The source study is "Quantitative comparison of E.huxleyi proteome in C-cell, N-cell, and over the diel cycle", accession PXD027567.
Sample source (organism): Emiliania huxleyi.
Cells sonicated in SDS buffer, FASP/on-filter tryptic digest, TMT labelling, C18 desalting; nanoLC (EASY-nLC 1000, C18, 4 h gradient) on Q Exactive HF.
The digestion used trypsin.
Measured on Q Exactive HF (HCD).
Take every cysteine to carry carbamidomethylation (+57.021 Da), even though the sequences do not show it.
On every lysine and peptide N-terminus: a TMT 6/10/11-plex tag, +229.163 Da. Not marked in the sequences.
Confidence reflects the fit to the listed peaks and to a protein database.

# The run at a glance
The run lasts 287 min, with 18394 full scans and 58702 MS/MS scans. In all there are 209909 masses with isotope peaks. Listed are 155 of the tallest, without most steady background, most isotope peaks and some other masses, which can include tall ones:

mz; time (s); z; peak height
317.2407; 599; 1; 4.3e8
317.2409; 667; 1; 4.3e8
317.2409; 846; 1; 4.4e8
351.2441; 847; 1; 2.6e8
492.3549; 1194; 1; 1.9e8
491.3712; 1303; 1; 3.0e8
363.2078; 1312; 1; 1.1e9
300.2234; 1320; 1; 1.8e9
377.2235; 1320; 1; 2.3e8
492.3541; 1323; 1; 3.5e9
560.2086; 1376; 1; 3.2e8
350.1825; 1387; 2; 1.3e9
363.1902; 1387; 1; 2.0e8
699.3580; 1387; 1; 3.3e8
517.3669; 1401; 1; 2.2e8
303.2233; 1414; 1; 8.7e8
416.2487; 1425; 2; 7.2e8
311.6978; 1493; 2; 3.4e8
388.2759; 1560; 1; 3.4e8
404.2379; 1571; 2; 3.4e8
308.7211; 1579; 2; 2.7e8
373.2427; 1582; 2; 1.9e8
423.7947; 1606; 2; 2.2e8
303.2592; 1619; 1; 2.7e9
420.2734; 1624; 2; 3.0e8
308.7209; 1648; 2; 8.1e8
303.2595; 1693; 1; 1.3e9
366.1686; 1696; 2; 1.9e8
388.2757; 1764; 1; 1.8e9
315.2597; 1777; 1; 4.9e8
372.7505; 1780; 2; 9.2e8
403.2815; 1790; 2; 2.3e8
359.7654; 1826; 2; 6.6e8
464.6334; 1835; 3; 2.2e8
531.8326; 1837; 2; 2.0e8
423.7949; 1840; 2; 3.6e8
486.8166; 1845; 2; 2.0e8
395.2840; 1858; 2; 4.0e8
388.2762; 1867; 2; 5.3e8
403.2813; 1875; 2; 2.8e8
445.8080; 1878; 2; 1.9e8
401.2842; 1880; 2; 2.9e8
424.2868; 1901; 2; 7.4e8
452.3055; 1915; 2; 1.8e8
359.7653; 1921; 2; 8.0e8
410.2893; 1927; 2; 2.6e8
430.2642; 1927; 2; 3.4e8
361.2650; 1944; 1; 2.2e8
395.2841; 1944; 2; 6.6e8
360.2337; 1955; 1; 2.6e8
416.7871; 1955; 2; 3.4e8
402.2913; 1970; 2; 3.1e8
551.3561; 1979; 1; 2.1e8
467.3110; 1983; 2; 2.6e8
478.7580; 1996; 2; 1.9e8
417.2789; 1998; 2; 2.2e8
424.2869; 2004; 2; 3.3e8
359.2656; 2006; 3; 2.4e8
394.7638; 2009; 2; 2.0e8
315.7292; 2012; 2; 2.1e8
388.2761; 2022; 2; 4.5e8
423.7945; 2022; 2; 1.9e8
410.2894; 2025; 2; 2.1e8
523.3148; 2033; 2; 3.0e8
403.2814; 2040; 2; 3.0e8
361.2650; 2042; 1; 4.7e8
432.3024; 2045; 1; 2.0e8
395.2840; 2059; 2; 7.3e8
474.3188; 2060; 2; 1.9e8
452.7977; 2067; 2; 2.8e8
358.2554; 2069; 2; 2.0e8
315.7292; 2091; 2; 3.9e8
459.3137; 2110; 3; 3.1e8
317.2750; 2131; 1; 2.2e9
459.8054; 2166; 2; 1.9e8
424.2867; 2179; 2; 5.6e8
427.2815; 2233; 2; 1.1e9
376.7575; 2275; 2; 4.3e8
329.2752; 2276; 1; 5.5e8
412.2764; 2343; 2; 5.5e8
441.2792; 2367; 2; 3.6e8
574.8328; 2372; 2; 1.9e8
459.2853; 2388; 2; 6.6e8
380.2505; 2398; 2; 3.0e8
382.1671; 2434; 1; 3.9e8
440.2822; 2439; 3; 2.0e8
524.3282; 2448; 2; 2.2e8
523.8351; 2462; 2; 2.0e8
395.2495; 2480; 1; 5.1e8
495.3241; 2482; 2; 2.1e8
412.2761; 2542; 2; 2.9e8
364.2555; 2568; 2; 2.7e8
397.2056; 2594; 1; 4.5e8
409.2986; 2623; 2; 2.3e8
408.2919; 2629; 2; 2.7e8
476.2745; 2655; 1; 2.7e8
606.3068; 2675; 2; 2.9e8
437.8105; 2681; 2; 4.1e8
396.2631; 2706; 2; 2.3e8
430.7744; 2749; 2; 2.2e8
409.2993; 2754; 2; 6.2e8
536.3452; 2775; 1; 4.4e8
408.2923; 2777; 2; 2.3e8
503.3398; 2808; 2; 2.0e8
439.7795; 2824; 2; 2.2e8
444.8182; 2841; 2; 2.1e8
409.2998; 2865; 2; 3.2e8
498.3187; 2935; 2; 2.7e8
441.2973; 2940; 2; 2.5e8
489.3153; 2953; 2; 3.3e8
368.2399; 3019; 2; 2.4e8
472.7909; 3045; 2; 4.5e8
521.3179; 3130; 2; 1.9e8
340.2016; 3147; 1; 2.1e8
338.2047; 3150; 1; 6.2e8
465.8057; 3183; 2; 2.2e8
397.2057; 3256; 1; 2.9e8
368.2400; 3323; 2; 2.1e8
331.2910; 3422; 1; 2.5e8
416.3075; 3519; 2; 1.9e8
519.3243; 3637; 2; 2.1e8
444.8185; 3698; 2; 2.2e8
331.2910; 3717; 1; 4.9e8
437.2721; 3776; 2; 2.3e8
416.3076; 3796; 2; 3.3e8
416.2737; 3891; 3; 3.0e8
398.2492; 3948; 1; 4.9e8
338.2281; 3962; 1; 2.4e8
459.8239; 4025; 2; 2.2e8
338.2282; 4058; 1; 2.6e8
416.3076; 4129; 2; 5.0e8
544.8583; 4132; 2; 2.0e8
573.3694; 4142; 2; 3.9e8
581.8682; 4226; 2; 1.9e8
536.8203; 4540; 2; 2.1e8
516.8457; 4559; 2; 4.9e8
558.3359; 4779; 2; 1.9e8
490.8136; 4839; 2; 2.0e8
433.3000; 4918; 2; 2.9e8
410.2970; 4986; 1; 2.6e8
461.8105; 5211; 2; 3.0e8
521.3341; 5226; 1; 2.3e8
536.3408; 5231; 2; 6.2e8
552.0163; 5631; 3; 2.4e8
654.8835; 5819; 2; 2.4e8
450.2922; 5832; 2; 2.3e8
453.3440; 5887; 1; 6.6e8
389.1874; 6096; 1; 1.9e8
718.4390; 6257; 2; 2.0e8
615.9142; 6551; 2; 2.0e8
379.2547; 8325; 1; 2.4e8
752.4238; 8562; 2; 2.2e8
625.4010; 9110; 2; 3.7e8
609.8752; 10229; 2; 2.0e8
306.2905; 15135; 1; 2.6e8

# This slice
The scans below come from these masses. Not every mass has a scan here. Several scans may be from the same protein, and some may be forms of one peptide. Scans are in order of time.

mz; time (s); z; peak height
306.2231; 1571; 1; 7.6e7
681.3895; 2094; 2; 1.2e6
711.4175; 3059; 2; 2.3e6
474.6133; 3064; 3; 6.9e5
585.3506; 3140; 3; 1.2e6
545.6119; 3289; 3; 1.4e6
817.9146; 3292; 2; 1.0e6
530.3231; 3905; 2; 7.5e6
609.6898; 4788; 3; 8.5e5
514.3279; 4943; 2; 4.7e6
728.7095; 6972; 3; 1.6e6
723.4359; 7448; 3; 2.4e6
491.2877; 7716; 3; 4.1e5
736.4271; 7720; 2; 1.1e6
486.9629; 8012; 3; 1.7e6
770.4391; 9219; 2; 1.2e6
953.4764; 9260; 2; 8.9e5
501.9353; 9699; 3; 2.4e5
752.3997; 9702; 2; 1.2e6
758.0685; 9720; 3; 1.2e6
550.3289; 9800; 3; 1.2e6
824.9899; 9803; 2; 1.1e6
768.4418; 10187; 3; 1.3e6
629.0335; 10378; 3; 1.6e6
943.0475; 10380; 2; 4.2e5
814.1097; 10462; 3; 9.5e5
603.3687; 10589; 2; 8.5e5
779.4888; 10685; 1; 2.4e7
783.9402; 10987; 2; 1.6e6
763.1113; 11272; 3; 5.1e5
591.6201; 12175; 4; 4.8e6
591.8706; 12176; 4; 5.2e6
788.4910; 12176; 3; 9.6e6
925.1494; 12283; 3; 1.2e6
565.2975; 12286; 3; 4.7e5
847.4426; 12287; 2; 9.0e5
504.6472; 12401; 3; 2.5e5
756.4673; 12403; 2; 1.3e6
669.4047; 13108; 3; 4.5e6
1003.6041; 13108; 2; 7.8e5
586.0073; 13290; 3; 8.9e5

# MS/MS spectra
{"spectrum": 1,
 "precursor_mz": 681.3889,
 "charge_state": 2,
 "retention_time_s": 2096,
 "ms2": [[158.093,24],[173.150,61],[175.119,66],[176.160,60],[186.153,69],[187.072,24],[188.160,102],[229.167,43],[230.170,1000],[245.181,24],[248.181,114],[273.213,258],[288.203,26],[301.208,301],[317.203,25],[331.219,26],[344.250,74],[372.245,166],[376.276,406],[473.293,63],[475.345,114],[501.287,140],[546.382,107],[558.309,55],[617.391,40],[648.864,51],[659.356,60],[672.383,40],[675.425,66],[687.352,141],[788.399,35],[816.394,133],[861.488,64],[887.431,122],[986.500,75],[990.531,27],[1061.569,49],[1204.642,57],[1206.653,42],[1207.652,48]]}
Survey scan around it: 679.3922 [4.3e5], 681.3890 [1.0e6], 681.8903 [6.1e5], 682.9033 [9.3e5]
Fragment assignments:
m/z 376.276: y1
m/z 475.345: y2
m/z 546.382: y3
m/z 675.425: y4
m/z 861.488: y6
m/z 990.531: y7
m/z 1061.569: y8
m/z 301.208: b1
m/z 372.245: b2
m/z 501.287: b3
m/z 558.309: b4
m/z 687.352: b5
m/z 816.394: b6
m/z 887.431: b7
m/z 986.500: b8
m/z 273.213: a1
m/z 344.250: a2
m/z 473.293: a3
m/z 659.356: a5
m/z 788.399: a6
m/z 672.383: precursor-H2O++
m/z 187.072: int EG
m/z 230.170: tag ion
Best candidate: AAEGEEAVK
Reliability: very high, 99%
Source protein: Mevalonate kinase (MVK1, R1D020)

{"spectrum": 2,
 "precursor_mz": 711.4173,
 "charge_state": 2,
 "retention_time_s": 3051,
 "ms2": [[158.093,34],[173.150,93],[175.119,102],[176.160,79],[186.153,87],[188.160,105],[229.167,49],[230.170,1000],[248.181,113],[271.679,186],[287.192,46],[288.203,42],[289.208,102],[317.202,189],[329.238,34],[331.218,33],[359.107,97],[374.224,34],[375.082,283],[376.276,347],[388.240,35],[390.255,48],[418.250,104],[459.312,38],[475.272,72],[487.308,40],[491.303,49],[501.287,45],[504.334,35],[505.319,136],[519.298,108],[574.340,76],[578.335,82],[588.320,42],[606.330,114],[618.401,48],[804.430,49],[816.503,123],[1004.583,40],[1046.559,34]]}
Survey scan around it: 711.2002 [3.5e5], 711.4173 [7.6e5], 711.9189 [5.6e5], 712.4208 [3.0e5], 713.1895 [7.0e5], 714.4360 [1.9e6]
Fragment assignments:
m/z 376.276: y1
m/z 505.319: y2
m/z 618.401: y3
m/z 816.503: y5
m/z 1004.583: y7
m/z 317.202: b1
m/z 418.250: b2
m/z 519.298: b3
m/z 606.330: b4
m/z 804.430: b6
m/z 1046.559: b8
m/z 487.308: y2-H2O
m/z 501.287: b3-H2O
m/z 588.320: b4-H2O
m/z 289.208: a1
m/z 390.255: a2
m/z 491.303: a3
m/z 578.335: a4
m/z 230.170: tag ion
Best candidate: STTSPTIEK
Reliability: very high, 99%
Source protein: Hypothetical chloroplast RF80 (ycf80, Q4G389)

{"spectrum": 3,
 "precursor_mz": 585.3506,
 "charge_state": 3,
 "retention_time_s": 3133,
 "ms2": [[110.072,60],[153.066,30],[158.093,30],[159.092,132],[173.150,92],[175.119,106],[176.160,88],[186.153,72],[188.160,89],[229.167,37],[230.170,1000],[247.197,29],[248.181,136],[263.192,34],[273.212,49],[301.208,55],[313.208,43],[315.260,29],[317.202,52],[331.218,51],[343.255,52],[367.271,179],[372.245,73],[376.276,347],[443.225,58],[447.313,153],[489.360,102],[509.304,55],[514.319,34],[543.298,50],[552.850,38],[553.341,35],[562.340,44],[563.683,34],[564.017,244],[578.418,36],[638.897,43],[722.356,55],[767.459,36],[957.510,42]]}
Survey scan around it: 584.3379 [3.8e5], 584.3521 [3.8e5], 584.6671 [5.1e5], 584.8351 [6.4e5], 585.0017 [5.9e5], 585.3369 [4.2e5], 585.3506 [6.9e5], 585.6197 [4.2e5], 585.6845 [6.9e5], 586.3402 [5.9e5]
Fragment assignments:
m/z 376.276: y1
m/z 367.271: y2++
m/z 638.897: y7++
m/z 543.298: b3-CH4SO
m/z 957.510: b7-CH4SO
m/z 564.017: precursor-CH4SO+++
m/z 230.170: tag ion
Best candidate: M(ox)TEVTVDKK
Reliability: high, 85%
Other possibilities: something unlisted - very low, 15%
Source protein: FAD-binding PCMH-type domain-containing protein (EMIHUDRAFT_437944, R1BJC3)

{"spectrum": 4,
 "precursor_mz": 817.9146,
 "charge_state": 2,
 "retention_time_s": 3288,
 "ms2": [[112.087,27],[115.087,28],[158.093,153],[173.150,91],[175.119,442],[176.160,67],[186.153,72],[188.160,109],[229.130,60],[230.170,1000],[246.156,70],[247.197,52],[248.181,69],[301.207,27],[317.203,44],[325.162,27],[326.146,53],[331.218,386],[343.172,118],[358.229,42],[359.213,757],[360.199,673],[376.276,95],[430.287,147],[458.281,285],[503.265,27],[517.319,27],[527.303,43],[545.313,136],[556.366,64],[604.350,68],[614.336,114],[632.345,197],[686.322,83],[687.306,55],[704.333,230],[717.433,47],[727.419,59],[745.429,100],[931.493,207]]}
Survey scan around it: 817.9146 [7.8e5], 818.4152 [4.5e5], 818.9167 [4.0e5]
Fragment assignments:
m/z 175.119: y1
m/z 246.156: y2
m/z 360.199: y3
m/z 704.333: y6
m/z 359.213: b1
m/z 458.281: b2
m/z 545.313: b3
m/z 632.345: b4
m/z 745.429: b5
m/z 931.493: b7
m/z 158.093: y1-NH3
m/z 229.130: y2-NH3
m/z 343.172: y3-NH3
m/z 686.322: y6-H2O
m/z 687.306: y6-NH3
m/z 527.303: b3-H2O
m/z 614.336: b4-H2O
m/z 727.419: b5-H2O
m/z 331.218: a1
m/z 430.287: a2
m/z 517.319: a3
m/z 604.350: a4
m/z 717.433: a5
m/z 112.087: imm R-NH3
m/z 230.170: tag ion
Best candidate: EVSSLADQTDNAR
Reliability: very high, 99%
Source protein: Hypothetical chloroplast RF80 (ycf80, Q4G389)

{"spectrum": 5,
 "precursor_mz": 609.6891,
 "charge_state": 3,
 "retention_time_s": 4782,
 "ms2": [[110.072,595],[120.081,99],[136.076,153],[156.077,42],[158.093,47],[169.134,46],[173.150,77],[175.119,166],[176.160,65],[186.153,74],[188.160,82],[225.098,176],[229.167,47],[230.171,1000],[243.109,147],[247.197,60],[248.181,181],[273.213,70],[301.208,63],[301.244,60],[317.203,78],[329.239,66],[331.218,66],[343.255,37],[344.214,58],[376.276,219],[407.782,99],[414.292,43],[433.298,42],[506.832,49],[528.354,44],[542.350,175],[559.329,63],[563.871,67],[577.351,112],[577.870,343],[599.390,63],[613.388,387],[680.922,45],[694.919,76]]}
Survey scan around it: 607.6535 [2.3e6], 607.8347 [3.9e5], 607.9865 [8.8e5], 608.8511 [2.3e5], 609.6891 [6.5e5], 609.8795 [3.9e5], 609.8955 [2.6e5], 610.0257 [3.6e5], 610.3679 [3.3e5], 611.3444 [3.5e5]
Fragment assignments:
m/z 243.109: y2
m/z 344.214: b1
m/z 407.782: b3++
m/z 506.832: b5++
m/z 542.350: b6++
m/z 577.870: b7++
m/z 613.388: b8++
m/z 694.919: b9++
m/z 225.098: y2-H2O
m/z 110.072: imm H
m/z 136.076: imm Y
m/z 230.171: tag ion
Best candidate: NIKPTAAAYPVHS
Reliability: moderate, 80%
Other possibilities: something unlisted - very low, 20%
Source protein: FAD-binding PCMH-type domain-containing protein (EMIHUDRAFT_437944, R1BJC3), if the peptide is right

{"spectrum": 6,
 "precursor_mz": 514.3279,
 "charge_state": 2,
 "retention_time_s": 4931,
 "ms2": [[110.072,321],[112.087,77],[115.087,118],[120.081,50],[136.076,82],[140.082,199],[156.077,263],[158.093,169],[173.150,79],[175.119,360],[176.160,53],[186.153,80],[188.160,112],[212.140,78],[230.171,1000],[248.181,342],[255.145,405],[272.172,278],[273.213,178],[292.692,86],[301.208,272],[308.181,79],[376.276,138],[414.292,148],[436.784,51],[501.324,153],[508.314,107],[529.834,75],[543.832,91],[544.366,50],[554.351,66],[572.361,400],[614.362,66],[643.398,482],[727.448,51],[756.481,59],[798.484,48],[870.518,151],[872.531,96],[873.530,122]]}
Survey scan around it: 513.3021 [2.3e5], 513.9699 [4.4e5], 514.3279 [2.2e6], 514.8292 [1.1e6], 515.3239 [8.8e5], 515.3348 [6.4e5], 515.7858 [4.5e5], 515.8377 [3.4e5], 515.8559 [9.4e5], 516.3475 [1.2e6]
Fragment assignments:
m/z 175.119: y1
m/z 272.172: y2
m/z 614.362: y6
m/z 727.448: y7
m/z 301.208: b1
m/z 414.292: b2
m/z 501.324: b3
m/z 572.361: b4
m/z 643.398: b5
m/z 756.481: b6
m/z 158.093: y1-NH3
m/z 255.145: y2-NH3
m/z 554.351: b4-H2O
m/z 273.213: a1
m/z 544.366: a4
m/z 112.087: imm R-NH3
m/z 230.171: tag ion
Best candidate: ALSAALPR
Reliability: very high, 99%
Source protein: Mevalonate kinase (MVK1, R1D020)

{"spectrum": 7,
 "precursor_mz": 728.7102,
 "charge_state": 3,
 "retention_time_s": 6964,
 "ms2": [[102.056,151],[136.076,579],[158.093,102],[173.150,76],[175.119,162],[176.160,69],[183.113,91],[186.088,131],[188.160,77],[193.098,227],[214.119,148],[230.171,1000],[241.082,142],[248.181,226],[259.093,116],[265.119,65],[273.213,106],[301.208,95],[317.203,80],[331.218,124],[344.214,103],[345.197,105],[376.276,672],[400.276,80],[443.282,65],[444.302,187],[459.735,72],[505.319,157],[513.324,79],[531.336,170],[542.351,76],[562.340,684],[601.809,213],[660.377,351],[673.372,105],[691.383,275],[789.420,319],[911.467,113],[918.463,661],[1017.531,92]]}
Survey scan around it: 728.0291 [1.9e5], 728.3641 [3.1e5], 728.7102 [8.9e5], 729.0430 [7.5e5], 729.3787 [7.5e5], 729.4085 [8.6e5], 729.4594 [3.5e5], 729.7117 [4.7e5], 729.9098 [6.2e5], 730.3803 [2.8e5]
Fragment assignments:
m/z 376.276: y1
m/z 505.319: y2
m/z 562.340: y3
m/z 691.383: y4
m/z 911.467: y6
m/z 331.218: b1
m/z 444.302: b2
m/z 531.336: b3
m/z 660.377: b4
m/z 789.420: b5
m/z 918.463: b6
m/z 1017.531: b7
m/z 673.372: y4-H2O
m/z 513.324: b3-H2O
m/z 158.093: int NA-CO
m/z 186.088: int NA
m/z 214.119: int VN
m/z 241.082: int EE-H2O
m/z 259.093: int EE
m/z 102.056: imm E
m/z 136.076: imm Y
m/z 230.171: tag ion
Best candidate: TLSEEEVNAAGYEGEK
Reliability: very high, 99%
Source protein: Mevalonate kinase (MVK1, R1D020)

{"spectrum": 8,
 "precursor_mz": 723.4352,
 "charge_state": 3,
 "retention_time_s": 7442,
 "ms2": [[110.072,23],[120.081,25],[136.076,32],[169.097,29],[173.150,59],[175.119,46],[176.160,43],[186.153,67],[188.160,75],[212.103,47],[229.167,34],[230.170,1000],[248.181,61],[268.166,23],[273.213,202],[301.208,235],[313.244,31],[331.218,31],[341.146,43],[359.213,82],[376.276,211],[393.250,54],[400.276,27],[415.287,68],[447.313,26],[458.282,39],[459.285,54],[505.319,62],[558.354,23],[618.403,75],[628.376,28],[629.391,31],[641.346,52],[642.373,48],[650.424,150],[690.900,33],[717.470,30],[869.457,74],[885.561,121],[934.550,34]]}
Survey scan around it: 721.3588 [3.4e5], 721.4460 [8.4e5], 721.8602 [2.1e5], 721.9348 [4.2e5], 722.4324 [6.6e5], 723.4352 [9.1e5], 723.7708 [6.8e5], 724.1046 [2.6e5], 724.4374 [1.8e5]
Fragment assignments:
m/z 376.276: y1
m/z 505.319: y2
m/z 618.403: y3
m/z 717.470: y4
m/z 885.561: y6
m/z 650.424: y8++
m/z 934.550: y13++
m/z 301.208: b1
m/z 641.346: b4
m/z 869.457: b6
m/z 642.373: b8++
m/z 690.900: b9++
m/z 273.213: a1
m/z 268.166: int PAV
m/z 341.146: int PNE
m/z 230.170: tag ion
Best candidate: APNEIDGKPAVLEK
Reliability: very high, 99%
Source protein: Uncharacterized protein (EMIHUDRAFT_219303, R1DC58)

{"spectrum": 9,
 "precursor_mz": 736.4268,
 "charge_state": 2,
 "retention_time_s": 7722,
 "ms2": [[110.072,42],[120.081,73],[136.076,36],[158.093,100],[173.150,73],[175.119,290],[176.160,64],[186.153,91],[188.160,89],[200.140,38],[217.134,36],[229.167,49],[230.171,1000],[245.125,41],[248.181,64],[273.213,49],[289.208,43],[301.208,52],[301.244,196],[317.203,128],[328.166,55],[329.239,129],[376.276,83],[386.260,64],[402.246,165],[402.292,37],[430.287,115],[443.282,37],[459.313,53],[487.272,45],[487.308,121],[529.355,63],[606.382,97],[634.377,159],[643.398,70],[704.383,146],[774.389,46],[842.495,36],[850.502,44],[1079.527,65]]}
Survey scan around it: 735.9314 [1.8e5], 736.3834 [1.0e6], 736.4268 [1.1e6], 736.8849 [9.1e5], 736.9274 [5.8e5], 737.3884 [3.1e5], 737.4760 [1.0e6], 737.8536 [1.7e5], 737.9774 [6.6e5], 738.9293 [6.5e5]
Fragment assignments:
m/z 175.119: y1
m/z 402.246: y3
m/z 317.203: b1
m/z 430.287: b2
m/z 529.355: b3
m/z 643.398: b4
m/z 842.495: b6
m/z 158.093: y1-NH3
m/z 289.208: a1
m/z 402.292: a2
m/z 230.171: tag ion
Best candidate: SLVNAQLDNLR
Reliability: very high, 99%
Source protein: Uncharacterized protein (EHUX00137_LOCUS16845, A0A7S3S9T5)

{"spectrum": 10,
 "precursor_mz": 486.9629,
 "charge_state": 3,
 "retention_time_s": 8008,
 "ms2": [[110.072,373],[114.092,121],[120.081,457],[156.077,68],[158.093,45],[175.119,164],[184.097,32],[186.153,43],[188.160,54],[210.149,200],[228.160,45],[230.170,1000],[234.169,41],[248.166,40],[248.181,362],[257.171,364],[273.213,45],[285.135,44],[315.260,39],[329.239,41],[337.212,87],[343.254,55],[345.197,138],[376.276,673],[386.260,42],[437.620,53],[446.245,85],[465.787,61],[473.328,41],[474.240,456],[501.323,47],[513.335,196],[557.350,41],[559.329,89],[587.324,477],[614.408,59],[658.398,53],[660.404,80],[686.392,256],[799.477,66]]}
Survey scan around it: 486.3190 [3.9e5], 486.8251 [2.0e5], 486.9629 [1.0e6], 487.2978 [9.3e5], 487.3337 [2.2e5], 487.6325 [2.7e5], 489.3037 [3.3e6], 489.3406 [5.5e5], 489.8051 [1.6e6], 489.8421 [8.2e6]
Fragment assignments:
m/z 376.276: y1
m/z 513.335: y2
m/z 257.171: y2++
m/z 660.404: y3
m/z 345.197: b1
m/z 474.240: b2
m/z 587.324: b3
m/z 686.392: b4
m/z 799.477: b5
m/z 446.245: a2
m/z 559.329: a3
m/z 658.398: a4
m/z 285.135: int FH
m/z 110.072: imm H
m/z 120.081: imm F
m/z 230.170: tag ion
Best candidate: DEIVLFHK
Reliability: very high, 99%
Source protein: Hypothetical chloroplast RF80 (ycf80, Q4G389)

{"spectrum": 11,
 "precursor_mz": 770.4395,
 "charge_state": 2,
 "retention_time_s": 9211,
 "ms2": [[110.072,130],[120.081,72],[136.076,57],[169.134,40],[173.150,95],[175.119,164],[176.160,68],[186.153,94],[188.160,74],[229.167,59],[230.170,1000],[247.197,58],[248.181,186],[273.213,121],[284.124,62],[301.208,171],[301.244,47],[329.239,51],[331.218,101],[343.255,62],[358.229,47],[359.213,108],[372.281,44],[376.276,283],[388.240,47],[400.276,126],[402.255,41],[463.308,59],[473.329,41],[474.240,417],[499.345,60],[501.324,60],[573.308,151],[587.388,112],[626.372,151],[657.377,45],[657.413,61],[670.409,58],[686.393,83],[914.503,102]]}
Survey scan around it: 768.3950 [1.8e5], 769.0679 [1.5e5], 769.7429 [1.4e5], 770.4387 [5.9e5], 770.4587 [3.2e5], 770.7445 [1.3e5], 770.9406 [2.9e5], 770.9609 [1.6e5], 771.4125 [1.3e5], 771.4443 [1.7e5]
Fragment assignments: none
Best candidate: no reliable match

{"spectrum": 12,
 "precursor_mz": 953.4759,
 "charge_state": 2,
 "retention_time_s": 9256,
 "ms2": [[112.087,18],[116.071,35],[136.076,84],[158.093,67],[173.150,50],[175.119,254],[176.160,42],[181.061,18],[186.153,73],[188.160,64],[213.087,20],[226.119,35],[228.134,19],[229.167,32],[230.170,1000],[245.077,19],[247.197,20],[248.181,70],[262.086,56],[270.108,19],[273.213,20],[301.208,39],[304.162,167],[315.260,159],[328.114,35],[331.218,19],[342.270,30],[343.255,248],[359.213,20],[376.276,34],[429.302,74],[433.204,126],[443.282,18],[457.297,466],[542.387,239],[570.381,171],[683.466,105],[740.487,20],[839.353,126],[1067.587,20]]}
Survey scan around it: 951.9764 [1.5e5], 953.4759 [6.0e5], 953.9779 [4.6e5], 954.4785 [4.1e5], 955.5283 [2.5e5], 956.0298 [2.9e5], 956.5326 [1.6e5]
Fragment assignments:
m/z 175.119: y1
m/z 304.162: y2
m/z 433.204: y3
m/z 839.353: y7
m/z 343.255: b1
m/z 457.297: b2
m/z 570.381: b3
m/z 683.466: b4
m/z 740.487: b5
m/z 1067.587: b8
m/z 158.093: y1-NH3
m/z 315.260: a1
m/z 429.302: a2
m/z 542.387: a3
m/z 213.087: int PD
m/z 228.134: int NI
m/z 245.077: int DE
m/z 270.108: int GPD
m/z 328.114: int PDD
m/z 112.087: imm R-NH3
m/z 136.076: imm Y
m/z 230.170: tag ion
Best candidate: INILGPDDAGYDEER
Reliability: very high, 99%
Source protein: FAD-binding PCMH-type domain-containing protein (EMIHUDRAFT_437944, R1BJC3)

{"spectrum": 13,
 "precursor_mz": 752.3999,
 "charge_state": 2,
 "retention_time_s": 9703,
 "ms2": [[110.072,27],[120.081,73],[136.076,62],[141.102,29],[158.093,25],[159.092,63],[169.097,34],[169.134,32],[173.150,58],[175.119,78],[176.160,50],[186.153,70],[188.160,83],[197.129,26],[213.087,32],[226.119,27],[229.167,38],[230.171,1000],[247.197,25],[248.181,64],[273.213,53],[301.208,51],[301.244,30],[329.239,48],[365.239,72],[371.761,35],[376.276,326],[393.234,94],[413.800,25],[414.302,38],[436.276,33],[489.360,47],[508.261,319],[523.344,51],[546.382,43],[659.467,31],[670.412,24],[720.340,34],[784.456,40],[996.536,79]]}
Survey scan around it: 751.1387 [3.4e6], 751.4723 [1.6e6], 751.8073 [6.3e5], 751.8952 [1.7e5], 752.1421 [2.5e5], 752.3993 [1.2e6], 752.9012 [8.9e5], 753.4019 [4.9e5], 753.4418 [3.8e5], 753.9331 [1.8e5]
Fragment assignments:
m/z 376.276: y1
m/z 523.344: y2
m/z 670.412: y3
m/z 784.456: y4
m/z 996.536: y6
m/z 393.234: b1
m/z 508.261: b2
m/z 720.340: b4
m/z 365.239: a1
m/z 120.081: imm F
m/z 136.076: imm Y
m/z 230.171: tag ion
Best candidate: YDPDNFFK
Reliability: very high, 99%
Source protein: FAD-binding PCMH-type domain-containing protein (EMIHUDRAFT_437944, R1BJC3)

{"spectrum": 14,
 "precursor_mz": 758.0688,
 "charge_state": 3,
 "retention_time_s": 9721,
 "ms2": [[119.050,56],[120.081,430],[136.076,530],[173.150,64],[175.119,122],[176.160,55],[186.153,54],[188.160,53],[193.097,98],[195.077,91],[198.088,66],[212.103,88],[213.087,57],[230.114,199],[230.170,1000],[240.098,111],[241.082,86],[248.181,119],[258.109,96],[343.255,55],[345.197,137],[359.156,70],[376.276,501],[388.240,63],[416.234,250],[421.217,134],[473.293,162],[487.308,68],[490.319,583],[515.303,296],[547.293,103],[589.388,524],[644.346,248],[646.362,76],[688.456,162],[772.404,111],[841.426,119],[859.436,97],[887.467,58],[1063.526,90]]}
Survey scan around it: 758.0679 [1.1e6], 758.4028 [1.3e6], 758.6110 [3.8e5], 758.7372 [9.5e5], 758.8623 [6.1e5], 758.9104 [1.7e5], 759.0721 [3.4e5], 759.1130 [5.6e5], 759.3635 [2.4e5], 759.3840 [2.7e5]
Fragment assignments:
m/z 376.276: y1
m/z 490.319: y2
m/z 589.388: y3
m/z 688.456: y4
m/z 345.197: b1
m/z 416.234: b2
m/z 515.303: b3
m/z 644.346: b4
m/z 772.404: b5
m/z 859.436: b6
m/z 1063.526: b8
m/z 473.293: y2-NH3
m/z 841.426: b6-H2O
m/z 388.240: a2
m/z 487.308: a3
m/z 212.103: int TQ-H2O
m/z 230.114: int TQ
m/z 240.098: int EQ-H2O
m/z 258.109: int EQ
m/z 359.156: int TQE
m/z 120.081: imm F
m/z 136.076: imm Y
m/z 230.170: tag ion
Best candidate: DAVEQSFGYTQEVVNK
Reliability: very high, 99%
Source protein: Hypothetical chloroplast RF80 (ycf80, Q4G389)

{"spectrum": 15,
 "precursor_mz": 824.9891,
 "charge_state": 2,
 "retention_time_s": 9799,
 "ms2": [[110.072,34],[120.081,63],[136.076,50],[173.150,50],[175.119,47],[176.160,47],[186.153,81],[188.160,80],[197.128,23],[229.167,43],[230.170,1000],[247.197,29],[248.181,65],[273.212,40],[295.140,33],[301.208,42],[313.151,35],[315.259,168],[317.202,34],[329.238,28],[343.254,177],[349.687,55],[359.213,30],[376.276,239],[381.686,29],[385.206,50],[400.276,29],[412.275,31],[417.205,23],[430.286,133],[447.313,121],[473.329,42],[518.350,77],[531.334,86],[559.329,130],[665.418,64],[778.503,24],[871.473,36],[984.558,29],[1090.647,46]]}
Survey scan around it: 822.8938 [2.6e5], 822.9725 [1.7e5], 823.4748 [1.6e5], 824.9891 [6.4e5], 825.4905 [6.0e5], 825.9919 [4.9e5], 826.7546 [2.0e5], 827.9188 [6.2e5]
Fragment assignments:
m/z 376.276: y1
m/z 447.313: y2
m/z 518.350: y3
m/z 665.418: y4
m/z 778.503: y5
m/z 1090.647: y8
m/z 343.254: b1
m/z 430.286: b2
m/z 559.329: b3
m/z 871.473: b6
m/z 984.558: b7
m/z 412.275: b2-H2O
m/z 315.259: a1
m/z 531.334: a3
m/z 295.140: int PSQ-H2O
m/z 313.151: int PSQ
m/z 120.081: imm F
m/z 230.170: tag ion
Best candidate: ISEPSQLFAAK
Reliability: very high, 99%
Source protein: Hypothetical chloroplast RF80 (ycf80, Q4G389)

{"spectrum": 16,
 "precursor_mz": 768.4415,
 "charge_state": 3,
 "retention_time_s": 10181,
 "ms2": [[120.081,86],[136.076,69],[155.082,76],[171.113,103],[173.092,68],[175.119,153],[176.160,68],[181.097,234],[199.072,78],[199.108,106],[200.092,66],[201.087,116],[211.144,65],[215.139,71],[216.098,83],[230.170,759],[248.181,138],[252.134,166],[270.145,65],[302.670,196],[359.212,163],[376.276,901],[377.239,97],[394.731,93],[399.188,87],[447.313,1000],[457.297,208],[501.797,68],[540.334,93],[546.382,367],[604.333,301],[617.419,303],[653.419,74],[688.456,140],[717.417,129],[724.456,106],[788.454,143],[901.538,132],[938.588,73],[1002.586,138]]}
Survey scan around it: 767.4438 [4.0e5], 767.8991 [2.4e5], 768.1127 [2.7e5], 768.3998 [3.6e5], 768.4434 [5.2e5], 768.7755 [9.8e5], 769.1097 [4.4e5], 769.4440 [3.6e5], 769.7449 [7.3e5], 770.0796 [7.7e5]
Fragment assignments:
m/z 376.276: y1
m/z 447.313: y2
m/z 546.382: y3
m/z 617.419: y4
m/z 688.456: y5
m/z 457.297: b3
m/z 604.333: b4
m/z 717.417: b5
m/z 788.454: b6
m/z 901.538: b7
m/z 1002.586: b8
m/z 540.334: b4-CH4SO
m/z 653.419: b5-CH4SO
m/z 724.456: b6-CH4SO
m/z 938.588: b8-CH4SO
m/z 155.082: int TA-H2O
m/z 171.113: int GL
m/z 173.092: int TA
m/z 181.097: int TP-H2O
m/z 199.108: int TP
m/z 201.087: int AE
m/z 215.139: int LT
m/z 216.098: int SQ
m/z 252.134: int PTA-H2O
m/z 270.145: int PTA
m/z 399.188: int PTAE
m/z 230.170: tag ion
Best candidate: GGLM(ox)LALTPTAESQAAVAK
Reliability: very high, 99%
Source protein: Mevalonate kinase (MVK1, R1D020)

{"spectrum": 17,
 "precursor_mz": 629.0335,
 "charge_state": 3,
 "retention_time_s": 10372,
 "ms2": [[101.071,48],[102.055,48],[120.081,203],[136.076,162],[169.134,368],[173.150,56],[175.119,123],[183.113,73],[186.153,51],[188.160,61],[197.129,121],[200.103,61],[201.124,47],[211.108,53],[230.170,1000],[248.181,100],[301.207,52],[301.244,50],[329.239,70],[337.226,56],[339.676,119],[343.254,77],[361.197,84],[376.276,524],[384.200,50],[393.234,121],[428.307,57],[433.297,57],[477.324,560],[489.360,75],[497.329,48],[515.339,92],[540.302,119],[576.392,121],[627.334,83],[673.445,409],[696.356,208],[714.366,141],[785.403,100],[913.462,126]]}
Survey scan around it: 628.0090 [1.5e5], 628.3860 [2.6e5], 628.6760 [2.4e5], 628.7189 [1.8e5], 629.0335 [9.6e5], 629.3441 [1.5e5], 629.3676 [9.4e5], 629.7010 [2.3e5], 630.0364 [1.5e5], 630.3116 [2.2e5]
Fragment assignments:
m/z 376.276: y1
m/z 477.324: y2
m/z 576.392: y3
m/z 673.445: y4
m/z 337.226: y4++
m/z 393.234: b1
m/z 540.302: b2
m/z 627.334: b3
m/z 714.366: b4
m/z 785.403: b5
m/z 913.462: b6
m/z 696.356: b4-H2O
m/z 169.134: int PV-CO
m/z 183.113: int SL-H2O
m/z 197.129: int PV
m/z 200.103: int AQ
m/z 201.124: int SL
m/z 101.071: imm Q
m/z 120.081: imm F
m/z 136.076: imm Y
m/z 230.170: tag ion
Best candidate: YFSSAQVSLPVTK
Reliability: very high, 99%
Source protein: Uncharacterized protein (EMIHUDRAFT_219303, R1DC58)

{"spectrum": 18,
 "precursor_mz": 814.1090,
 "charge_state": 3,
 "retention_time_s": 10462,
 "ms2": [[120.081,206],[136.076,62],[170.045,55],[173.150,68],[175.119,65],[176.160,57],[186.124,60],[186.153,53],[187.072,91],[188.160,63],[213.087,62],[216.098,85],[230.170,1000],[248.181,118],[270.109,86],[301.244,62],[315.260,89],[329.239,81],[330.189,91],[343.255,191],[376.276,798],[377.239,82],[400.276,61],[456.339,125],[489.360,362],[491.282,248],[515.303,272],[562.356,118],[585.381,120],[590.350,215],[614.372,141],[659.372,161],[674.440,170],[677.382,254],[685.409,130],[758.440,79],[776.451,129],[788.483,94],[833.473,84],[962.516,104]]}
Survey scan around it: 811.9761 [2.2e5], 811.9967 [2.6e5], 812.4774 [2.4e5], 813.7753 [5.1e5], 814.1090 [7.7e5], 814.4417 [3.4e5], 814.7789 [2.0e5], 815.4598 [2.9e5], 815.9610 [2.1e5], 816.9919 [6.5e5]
Fragment assignments:
m/z 376.276: y1
m/z 489.360: y2
m/z 674.440: y4
m/z 788.483: y5
m/z 377.239: b1
m/z 491.282: b2
m/z 590.350: b3
m/z 677.382: b4
m/z 776.451: b5
m/z 833.473: b6
m/z 962.516: b7
m/z 659.372: b4-H2O
m/z 758.440: b5-H2O
m/z 562.356: a3
m/z 187.072: int GE
m/z 216.098: int TN
m/z 120.081: imm F
m/z 230.170: tag ion
Best candidate: FNVSVGETNVNNFNGQLK isolated at M+1
Reliability: very high, 99%
Source protein: Hypothetical chloroplast RF80 (ycf80, Q4G389)

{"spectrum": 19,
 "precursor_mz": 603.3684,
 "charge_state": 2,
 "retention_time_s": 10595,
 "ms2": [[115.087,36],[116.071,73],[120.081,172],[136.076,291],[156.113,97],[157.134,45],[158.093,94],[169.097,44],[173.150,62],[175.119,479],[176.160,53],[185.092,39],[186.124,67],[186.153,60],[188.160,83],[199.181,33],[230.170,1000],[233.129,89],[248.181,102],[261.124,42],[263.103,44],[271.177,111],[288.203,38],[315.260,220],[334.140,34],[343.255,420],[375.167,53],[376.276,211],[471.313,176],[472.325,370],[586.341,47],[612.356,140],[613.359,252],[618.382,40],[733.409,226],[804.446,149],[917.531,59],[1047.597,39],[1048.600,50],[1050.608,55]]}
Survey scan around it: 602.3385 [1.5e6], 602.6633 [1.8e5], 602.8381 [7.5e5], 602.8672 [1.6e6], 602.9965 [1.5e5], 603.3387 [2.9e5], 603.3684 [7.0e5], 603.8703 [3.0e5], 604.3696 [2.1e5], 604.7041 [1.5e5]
Fragment assignments:
m/z 175.119: y1
m/z 288.203: y2
m/z 472.325: y4
m/z 343.255: b1
m/z 471.313: b2
m/z 618.382: b3
m/z 733.409: b4
m/z 804.446: b5
m/z 917.531: b6
m/z 158.093: y1-NH3
m/z 271.177: y2-NH3
m/z 315.260: a1
m/z 263.103: int FD
m/z 334.140: int FDA
m/z 120.081: imm F
m/z 230.170: tag ion
Best candidate: LQFDALIR isolated at M+1
Reliability: very high, 99%
Source protein: Hypothetical chloroplast RF80 (ycf80, Q4G389)

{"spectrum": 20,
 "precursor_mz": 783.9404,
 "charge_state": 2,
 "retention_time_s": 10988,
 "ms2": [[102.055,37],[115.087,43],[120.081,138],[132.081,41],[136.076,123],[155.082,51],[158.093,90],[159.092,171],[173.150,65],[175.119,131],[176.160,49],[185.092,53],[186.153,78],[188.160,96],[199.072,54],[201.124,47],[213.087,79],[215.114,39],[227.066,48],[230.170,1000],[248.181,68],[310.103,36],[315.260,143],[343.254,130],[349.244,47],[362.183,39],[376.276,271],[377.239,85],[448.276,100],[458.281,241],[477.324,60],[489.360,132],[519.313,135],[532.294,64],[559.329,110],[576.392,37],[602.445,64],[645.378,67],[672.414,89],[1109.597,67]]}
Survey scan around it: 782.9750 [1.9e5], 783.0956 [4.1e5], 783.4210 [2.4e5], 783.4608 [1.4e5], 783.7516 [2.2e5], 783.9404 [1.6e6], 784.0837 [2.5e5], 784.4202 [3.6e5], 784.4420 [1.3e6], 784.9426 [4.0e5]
Fragment assignments:
m/z 175.119: y1
m/z 1109.597: y10
m/z 343.254: b1
m/z 458.281: b2
m/z 559.329: b3
m/z 672.414: b4
m/z 158.093: y1-NH3
m/z 215.114: y2-NH3
m/z 362.183: y3-NH3
m/z 315.260: a1
m/z 120.081: imm F
m/z 230.170: tag ion
Best candidate: IDTILNTSTFGR
Reliability: high, 90%
Source protein: Hypothetical chloroplast RF80 (ycf80, Q4G389)

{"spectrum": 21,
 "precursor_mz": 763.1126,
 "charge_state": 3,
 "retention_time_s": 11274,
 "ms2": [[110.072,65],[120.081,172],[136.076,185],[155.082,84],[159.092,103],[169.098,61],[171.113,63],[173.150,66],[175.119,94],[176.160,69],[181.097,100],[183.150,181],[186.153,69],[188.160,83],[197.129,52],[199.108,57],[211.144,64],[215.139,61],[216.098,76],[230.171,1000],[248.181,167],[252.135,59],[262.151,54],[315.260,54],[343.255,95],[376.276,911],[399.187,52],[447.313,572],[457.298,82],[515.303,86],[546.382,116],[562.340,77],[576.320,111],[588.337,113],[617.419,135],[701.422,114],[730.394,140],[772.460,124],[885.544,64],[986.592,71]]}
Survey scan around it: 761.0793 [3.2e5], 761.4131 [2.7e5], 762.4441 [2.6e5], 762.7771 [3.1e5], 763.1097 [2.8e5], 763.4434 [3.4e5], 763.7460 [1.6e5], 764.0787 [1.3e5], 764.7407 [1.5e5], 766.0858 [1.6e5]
Compared with scan 16, this peptide measures about 15.99 Da lighter. Recurring here: scan 16's b3, y1, y2, y3 and y4. Shifted by that mass: that scan's b4 to 588.337, b5 to 701.422, b6 to 772.460, b7 to 885.544, b8 to 986.592.
Fragment assignments:
m/z 376.276: y1
m/z 447.313: y2
m/z 546.382: y3
m/z 617.419: y4
m/z 457.298: b3
m/z 588.337: b4
m/z 701.422: b5
m/z 772.460: b6
m/z 885.544: b7
m/z 986.592: b8
m/z 399.187: int PTAE
m/z 230.171: tag ion
Best candidate: GGLMLALTPTAESQAAVAK
Reliability: very high, 99%
Source protein: Mevalonate kinase (MVK1, R1D020)

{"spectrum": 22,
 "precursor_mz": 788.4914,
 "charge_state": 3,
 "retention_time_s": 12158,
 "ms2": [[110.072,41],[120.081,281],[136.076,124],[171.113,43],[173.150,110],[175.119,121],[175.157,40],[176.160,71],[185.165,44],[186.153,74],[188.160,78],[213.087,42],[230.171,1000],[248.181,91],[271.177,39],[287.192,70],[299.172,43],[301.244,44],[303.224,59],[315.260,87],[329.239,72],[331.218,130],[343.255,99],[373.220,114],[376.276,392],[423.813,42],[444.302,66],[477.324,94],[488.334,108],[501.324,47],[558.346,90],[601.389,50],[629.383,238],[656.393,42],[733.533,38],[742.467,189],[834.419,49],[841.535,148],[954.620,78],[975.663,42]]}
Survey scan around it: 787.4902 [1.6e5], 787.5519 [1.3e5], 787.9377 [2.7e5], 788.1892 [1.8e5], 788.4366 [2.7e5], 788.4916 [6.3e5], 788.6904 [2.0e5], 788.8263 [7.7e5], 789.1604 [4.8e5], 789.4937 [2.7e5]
Fragment assignments:
m/z 376.276: y1
m/z 733.533: y2
m/z 423.813: y3++
m/z 975.663: y4
m/z 488.334: y4++
m/z 331.218: b1
m/z 444.302: b2
m/z 501.324: b3
m/z 558.346: b4
m/z 629.383: b5
m/z 742.467: b6
m/z 841.535: b7
m/z 954.620: b8
m/z 303.224: a1
m/z 601.389: a5
m/z 299.172: int LGGA
m/z 136.076: imm Y
m/z 230.171: tag ion
Best candidate: TLGGALVLVGYDEIKK
Reliability: very high, 99%
Source protein: ADP/ATP translocase (EMIHUDRAFT_433495, R1D5S6)

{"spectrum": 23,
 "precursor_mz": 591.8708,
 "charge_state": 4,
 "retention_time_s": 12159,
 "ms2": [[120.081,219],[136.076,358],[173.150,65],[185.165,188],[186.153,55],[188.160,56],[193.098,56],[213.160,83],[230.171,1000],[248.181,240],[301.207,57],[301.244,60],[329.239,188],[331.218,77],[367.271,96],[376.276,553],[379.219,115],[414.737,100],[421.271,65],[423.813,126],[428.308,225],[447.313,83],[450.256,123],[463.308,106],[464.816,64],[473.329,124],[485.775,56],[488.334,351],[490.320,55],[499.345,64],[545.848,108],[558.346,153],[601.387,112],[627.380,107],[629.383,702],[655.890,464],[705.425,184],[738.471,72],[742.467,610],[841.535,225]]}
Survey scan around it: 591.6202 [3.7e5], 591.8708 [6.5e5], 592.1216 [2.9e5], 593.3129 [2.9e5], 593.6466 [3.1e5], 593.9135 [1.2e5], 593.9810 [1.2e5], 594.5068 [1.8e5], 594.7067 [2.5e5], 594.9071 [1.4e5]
Fragment assignments:
m/z 376.276: y1
m/z 367.271: y2++
m/z 423.813: y3++
m/z 488.334: y4++
m/z 545.848: y5++
m/z 627.380: y6++
m/z 655.890: y7++
m/z 705.425: y8++
m/z 331.218: b1
m/z 558.346: b4
m/z 629.383: b5
m/z 742.467: b6
m/z 841.535: b7
m/z 473.329: a3
m/z 601.387: a5
m/z 185.165: int LV-CO
m/z 213.160: int LV
m/z 136.076: imm Y
m/z 230.171: tag ion
Best candidate: TLGGALVLVGYDEIKK isolated at M+1
Reliability: very high, 99%
Source protein: ADP/ATP translocase (EMIHUDRAFT_433495, R1D5S6)

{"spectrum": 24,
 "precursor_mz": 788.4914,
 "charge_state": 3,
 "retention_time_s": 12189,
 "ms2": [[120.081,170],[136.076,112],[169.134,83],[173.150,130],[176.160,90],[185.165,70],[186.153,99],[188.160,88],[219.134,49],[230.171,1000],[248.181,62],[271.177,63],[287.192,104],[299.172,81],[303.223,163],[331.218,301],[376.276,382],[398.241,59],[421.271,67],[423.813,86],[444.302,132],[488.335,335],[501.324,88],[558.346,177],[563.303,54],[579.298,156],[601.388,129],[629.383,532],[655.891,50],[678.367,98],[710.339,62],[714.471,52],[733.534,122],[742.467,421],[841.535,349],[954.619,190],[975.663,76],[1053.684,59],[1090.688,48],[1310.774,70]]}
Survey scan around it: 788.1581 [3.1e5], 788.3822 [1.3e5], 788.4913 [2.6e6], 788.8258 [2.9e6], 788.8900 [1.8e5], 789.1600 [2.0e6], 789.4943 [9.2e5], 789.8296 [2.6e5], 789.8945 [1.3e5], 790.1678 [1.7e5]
Same precursor as scan 22. Recurring here: scan 22's b6, b7, b8, y1, y2, y3++, y4 and y4++.
Fragment assignments:
m/z 376.276: y1
m/z 733.534: y2
m/z 423.813: y3++
m/z 975.663: y4
m/z 488.335: y4++
m/z 1090.688: y5
m/z 1310.774: y7
m/z 655.891: y7++
m/z 331.218: b1
m/z 444.302: b2
m/z 501.324: b3
m/z 558.346: b4
m/z 629.383: b5
m/z 742.467: b6
m/z 841.535: b7
m/z 954.619: b8
m/z 1053.684: b9
m/z 303.223: a1
m/z 601.388: a5
m/z 714.471: a6
m/z 299.172: int LGGA
m/z 136.076: imm Y
m/z 230.171: tag ion
Best candidate: TLGGALVLVGYDEIKK
Reliability: very high, 99%
Source protein: ADP/ATP translocase (EMIHUDRAFT_433495, R1D5S6)

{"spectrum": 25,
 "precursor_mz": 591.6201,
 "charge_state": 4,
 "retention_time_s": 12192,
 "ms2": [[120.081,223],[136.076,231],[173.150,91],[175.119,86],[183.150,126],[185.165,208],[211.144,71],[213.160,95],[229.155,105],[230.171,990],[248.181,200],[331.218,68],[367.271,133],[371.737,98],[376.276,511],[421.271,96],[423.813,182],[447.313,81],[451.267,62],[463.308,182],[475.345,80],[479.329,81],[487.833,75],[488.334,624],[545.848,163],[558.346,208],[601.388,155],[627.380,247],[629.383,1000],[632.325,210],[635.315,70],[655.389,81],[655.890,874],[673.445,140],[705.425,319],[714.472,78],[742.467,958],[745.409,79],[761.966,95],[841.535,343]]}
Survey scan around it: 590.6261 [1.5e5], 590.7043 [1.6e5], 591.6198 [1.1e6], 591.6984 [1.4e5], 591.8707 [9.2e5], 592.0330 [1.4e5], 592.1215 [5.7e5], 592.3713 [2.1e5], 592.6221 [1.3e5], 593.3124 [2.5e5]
The same neutral mass as scan 22, in a different charge state. The peaks in common include that scan's b1, b4, b5, b6, b7, y1, y3++ and y4++.
Fragment assignments:
m/z 376.276: y1
m/z 367.271: y2++
m/z 423.813: y3++
m/z 488.334: y4++
m/z 545.848: y5++
m/z 627.380: y6++
m/z 655.890: y7++
m/z 705.425: y8++
m/z 761.966: y9++
m/z 331.218: b1
m/z 558.346: b4
m/z 629.383: b5
m/z 742.467: b6
m/z 841.535: b7
m/z 479.329: y4-H2O++
m/z 601.388: a5
m/z 714.472: a6
m/z 185.165: int LV-CO
m/z 213.160: int LV
m/z 136.076: imm Y
m/z 230.171: tag ion
Best candidate: TLGGALVLVGYDEIKK
Reliability: very high, 99%
Source protein: ADP/ATP translocase (EMIHUDRAFT_433495, R1D5S6)

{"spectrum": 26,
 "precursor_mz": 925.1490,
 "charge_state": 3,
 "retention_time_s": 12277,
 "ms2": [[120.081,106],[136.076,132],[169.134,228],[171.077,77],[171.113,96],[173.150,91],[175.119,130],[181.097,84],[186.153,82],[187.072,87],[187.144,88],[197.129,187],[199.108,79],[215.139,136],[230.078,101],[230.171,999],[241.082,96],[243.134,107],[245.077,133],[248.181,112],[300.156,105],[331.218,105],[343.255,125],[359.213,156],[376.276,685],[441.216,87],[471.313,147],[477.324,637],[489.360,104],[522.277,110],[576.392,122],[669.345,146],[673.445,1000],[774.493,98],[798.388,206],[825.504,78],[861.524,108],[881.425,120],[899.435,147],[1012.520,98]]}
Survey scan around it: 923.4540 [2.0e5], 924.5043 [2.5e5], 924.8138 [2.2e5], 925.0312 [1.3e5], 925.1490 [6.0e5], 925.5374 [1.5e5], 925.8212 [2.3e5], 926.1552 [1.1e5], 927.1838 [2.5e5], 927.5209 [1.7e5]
Fragment assignments:
m/z 376.276: y1
m/z 477.324: y2
m/z 576.392: y3
m/z 673.445: y4
m/z 774.493: y5
m/z 861.524: y6
m/z 359.213: b1
m/z 522.277: b2
m/z 669.345: b3
m/z 798.388: b4
m/z 899.435: b5
m/z 1012.520: b6
m/z 881.425: b5-H2O
m/z 331.218: a1
m/z 169.134: int PV-CO
m/z 171.113: int GL
m/z 181.097: int TP-H2O
m/z 187.072: int EG
m/z 187.144: int TL-CO
m/z 197.129: int PV
m/z 199.108: int TP
m/z 215.139: int TL
m/z 230.078: int ND
m/z 243.134: int EI
m/z 245.077: int DE
m/z 300.156: int IEG
m/z 120.081: imm F
m/z 136.076: imm Y
m/z 230.171: tag ion
Best candidate: EYFETLNDEEIEGLSTPVTK isolated at M+1
Reliability: very high, 99%
Source protein: Hypothetical chloroplast RF80 (ycf80, Q4G389)

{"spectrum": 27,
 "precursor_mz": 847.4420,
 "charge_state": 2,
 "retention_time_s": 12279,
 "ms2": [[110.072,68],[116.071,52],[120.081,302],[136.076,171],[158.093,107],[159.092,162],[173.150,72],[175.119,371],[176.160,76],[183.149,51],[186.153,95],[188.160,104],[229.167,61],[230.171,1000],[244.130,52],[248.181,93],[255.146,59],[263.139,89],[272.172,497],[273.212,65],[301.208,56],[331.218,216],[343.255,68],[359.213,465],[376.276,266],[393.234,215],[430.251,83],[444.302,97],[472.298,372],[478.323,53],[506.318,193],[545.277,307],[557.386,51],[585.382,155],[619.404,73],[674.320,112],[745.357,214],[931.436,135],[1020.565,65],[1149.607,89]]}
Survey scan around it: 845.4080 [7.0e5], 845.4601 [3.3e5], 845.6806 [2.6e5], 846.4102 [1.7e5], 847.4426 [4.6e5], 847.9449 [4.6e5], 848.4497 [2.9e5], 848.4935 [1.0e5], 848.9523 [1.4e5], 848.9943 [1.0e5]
Fragment assignments:
m/z 175.119: y1
m/z 1020.565: y9
m/z 1149.607: y10
m/z 359.213: b1
m/z 430.251: b2
m/z 545.277: b3
m/z 674.320: b4
m/z 745.357: b5
m/z 931.436: b6
m/z 158.093: y1-NH3
m/z 331.218: a1
m/z 120.081: imm F
m/z 159.092: imm W
m/z 230.171: tag ion
Best candidate: EADEAWFGSLLAR
Reliability: very high, 99%
Source protein: Mevalonate kinase (MVK1, R1D020)

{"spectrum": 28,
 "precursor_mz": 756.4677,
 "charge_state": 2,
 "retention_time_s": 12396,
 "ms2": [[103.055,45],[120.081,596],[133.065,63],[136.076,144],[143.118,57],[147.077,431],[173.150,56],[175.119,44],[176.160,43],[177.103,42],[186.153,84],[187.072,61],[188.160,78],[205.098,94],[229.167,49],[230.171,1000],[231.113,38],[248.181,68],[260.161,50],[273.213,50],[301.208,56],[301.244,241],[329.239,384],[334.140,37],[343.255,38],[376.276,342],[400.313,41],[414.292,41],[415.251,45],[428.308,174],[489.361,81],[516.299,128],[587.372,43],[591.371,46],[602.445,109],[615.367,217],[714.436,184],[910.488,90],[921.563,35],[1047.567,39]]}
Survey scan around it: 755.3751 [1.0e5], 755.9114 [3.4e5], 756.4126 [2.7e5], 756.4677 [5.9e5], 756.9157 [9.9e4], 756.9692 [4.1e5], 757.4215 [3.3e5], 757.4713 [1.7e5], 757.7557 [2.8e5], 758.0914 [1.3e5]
Fragment assignments:
m/z 376.276: y1
m/z 489.361: y2
m/z 602.445: y3
m/z 921.563: y6
m/z 329.239: b1
m/z 428.308: b2
m/z 591.371: b3
m/z 910.488: b6
m/z 301.244: a1
m/z 400.313: a2
m/z 177.103: int GF-CO
m/z 205.098: int GF
m/z 120.081: imm F
m/z 136.076: imm Y
m/z 230.171: tag ion
Best candidate: VVYGFDLLK
Reliability: very high, 99%
Source protein: Peptidyl-prolyl cis-trans isomerase (EMIHUDRAFT_454849, R1FVY2)

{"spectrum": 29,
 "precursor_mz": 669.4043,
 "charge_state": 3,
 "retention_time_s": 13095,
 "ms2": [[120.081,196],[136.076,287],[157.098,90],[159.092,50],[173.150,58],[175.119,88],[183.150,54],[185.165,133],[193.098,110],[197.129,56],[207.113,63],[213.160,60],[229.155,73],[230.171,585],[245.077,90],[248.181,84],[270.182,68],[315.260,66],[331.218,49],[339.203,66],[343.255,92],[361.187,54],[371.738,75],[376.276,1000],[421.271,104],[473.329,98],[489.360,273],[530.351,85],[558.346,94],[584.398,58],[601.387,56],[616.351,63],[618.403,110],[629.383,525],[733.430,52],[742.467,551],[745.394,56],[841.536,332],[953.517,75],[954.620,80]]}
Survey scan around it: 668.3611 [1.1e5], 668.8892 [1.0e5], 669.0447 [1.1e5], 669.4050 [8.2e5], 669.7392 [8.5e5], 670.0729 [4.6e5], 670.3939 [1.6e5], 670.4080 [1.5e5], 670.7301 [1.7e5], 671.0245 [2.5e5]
Against scan 25, the neutral mass is about 357.26 Da lighter. Shared peaks include scan 25's b1, b4, b5, b6, b7 and y1.
Fragment assignments:
m/z 376.276: y1
m/z 489.360: y2
m/z 618.403: y3
m/z 733.430: y4
m/z 953.517: y6
m/z 331.218: b1
m/z 558.346: b4
m/z 629.383: b5
m/z 742.467: b6
m/z 841.536: b7
m/z 954.620: b8
m/z 473.329: a3
m/z 530.351: a4
m/z 601.387: a5
m/z 157.098: int VG
m/z 185.165: int LV-CO
m/z 213.160: int LV
m/z 245.077: int DE
m/z 270.182: int LVG
m/z 136.076: imm Y
m/z 230.171: tag ion
Best candidate: TLGGALVLVGYDEIK
Reliability: very high, 99%
Source protein: ADP/ATP translocase (EMIHUDRAFT_433495, R1D5S6)

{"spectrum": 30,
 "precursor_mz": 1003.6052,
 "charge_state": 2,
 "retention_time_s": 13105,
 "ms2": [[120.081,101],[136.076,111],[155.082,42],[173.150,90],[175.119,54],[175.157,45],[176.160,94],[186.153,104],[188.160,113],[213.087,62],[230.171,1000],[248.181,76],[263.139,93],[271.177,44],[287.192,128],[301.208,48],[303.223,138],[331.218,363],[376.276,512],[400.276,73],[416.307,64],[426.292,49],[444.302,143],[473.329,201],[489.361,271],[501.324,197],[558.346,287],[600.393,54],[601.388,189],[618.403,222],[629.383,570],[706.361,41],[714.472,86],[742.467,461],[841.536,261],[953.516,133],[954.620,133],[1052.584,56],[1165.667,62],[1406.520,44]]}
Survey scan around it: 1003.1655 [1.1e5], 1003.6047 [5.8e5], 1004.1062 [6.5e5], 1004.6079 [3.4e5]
The same neutral mass as scan 29, in a different charge state and at about the same time. The peaks in common include that scan's b5, b6, b7, b8, y1, y2, y3 and y6.
Fragment assignments:
m/z 376.276: y1
m/z 489.361: y2
m/z 618.403: y3
m/z 953.516: y6
m/z 1052.584: y7
m/z 1165.667: y8
m/z 331.218: b1
m/z 444.302: b2
m/z 501.324: b3
m/z 558.346: b4
m/z 629.383: b5
m/z 742.467: b6
m/z 841.536: b7
m/z 954.620: b8
m/z 600.393: y3-H2O
m/z 426.292: b2-H2O
m/z 303.223: a1
m/z 416.307: a2
m/z 473.329: a3
m/z 601.388: a5
m/z 714.472: a6
m/z 136.076: imm Y
m/z 230.171: tag ion
Best candidate: TLGGALVLVGYDEIK
Reliability: very high, 99%
Source protein: ADP/ATP translocase (EMIHUDRAFT_433495, R1D5S6)

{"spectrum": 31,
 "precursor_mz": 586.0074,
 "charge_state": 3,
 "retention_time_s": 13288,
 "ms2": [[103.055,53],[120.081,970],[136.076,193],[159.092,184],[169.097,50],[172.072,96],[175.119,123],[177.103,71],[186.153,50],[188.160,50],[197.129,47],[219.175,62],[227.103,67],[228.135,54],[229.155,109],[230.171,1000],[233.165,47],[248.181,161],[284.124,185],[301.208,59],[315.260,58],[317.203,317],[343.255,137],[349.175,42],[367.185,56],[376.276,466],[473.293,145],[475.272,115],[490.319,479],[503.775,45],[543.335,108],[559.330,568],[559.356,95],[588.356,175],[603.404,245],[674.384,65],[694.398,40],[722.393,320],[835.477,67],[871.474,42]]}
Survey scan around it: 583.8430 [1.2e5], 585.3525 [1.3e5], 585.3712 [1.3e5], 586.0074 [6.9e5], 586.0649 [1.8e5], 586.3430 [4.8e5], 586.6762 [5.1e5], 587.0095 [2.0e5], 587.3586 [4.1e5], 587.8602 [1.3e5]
Fragment assignments:
m/z 376.276: y1
m/z 490.319: y2
m/z 603.404: y3
m/z 343.255: b1
m/z 559.330: b3
m/z 722.393: b4
m/z 835.477: b5
m/z 473.293: y2-NH3
m/z 315.260: a1
m/z 694.398: a4
m/z 172.072: int NG
m/z 228.135: int IN
m/z 120.081: imm F
m/z 136.076: imm Y
m/z 230.171: tag ion
Best candidate: ITDYINGFLNK
Reliability: very high, 99%
Source protein: Hypothetical chloroplast RF80 (ycf80, Q4G389)

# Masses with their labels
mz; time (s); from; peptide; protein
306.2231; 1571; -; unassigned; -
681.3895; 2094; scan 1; AAEGEEAVK; MVK1
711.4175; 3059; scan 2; STTSPTIEK; ycf80
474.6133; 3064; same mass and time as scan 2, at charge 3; STTSPTIEK; ycf80
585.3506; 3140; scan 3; M(ox)TEVTVDKK; FAD-binding PCMH-type domain-containing protein (R1BJC3)
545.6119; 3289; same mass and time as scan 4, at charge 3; EVSSLADQTDNAR; ycf80
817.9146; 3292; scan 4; EVSSLADQTDNAR; ycf80
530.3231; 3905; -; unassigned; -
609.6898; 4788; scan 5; NIKPTAAAYPVHS (uncertain); FAD-binding PCMH-type domain-containing protein (R1BJC3), if the peptide is right
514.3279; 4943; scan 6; ALSAALPR; MVK1
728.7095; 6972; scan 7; TLSEEEVNAAGYEGEK; MVK1
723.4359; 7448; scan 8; APNEIDGKPAVLEK; Uncharacterized protein (R1DC58)
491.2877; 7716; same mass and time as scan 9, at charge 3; SLVNAQLDNLR; Uncharacterized protein (A0A7S3S9T5)
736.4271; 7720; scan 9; SLVNAQLDNLR; Uncharacterized protein (A0A7S3S9T5)
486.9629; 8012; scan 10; DEIVLFHK; ycf80
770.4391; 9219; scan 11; unassigned; -
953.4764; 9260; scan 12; INILGPDDAGYDEER; FAD-binding PCMH-type domain-containing protein (R1BJC3)
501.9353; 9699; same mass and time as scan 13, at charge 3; YDPDNFFK; FAD-binding PCMH-type domain-containing protein (R1BJC3)
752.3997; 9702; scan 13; YDPDNFFK; FAD-binding PCMH-type domain-containing protein (R1BJC3)
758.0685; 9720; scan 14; DAVEQSFGYTQEVVNK; ycf80
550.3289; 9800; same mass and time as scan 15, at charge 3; ISEPSQLFAAK; ycf80
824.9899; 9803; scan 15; ISEPSQLFAAK; ycf80
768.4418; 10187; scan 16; GGLM(ox)LALTPTAESQAAVAK; MVK1
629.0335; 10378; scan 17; YFSSAQVSLPVTK; Uncharacterized protein (R1DC58)
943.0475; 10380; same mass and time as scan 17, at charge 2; YFSSAQVSLPVTK; Uncharacterized protein (R1DC58)
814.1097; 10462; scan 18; FNVSVGETNVNNFNGQLK isolated at M+1; ycf80
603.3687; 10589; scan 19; LQFDALIR isolated at M+1; ycf80
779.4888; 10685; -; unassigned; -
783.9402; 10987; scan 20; IDTILNTSTFGR; ycf80
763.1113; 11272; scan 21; GGLMLALTPTAESQAAVAK; MVK1
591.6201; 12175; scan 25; TLGGALVLVGYDEIKK; ADP/ATP translocase (R1D5S6)
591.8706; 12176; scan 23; TLGGALVLVGYDEIKK isolated at M+1; ADP/ATP translocase (R1D5S6)
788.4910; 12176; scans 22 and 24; TLGGALVLVGYDEIKK; ADP/ATP translocase (R1D5S6)
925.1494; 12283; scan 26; EYFETLNDEEIEGLSTPVTK isolated at M+1; ycf80
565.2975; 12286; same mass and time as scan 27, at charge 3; EADEAWFGSLLAR; MVK1
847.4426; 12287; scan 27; EADEAWFGSLLAR; MVK1
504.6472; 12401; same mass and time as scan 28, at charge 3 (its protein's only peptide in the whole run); VVYGFDLLK; Peptidyl-prolyl cis-trans isomerase (R1FVY2) (rests on one peptide)
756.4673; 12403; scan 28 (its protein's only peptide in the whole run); VVYGFDLLK; Peptidyl-prolyl cis-trans isomerase (R1FVY2) (rests on one peptide)
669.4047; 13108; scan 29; TLGGALVLVGYDEIK; ADP/ATP translocase (R1D5S6)
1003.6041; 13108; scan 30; TLGGALVLVGYDEIK; ADP/ATP translocase (R1D5S6)
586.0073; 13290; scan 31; ITDYINGFLNK; ycf80

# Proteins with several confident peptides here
- Scans 1, 6, 7, 16, 21 and 27: 5 peptides of Mevalonate kinase (MVK1, R1D020). These scans cover residues 99-107, 149-172, 237-249 and 313-331 of its 346 residues.
- Scans 2, 4, 10, 14, 15, 18, 19, 20, 26 and 31: 10 peptides of Hypothetical chloroplast RF80 (ycf80, Q4G389). These scans cover residues 40-57, 77-87, 118-125, 232-244, 255-279, 311-322, 379-386, 419-429 and 441-460 of its 486 residues.
- Scans 3, 12 and 13: 3 peptides of FAD-binding PCMH-type domain-containing protein (EMIHUDRAFT_437944, R1BJC3). These scans cover residues 12-26, 88-96 and 456-463 of its 479 residues. Scan 5 may belong here too.
- Scans 8 and 17: 2 peptides of Uncharacterized protein (EMIHUDRAFT_219303, R1DC58). These scans cover residues 197-210 and 405-417 of its 434 residues.
- Scans 22, 23, 24, 25, 29 and 30: 2 peptides of ADP/ATP translocase (EMIHUDRAFT_433495, R1D5S6). These scans cover residues 311-326 of its 329 residues.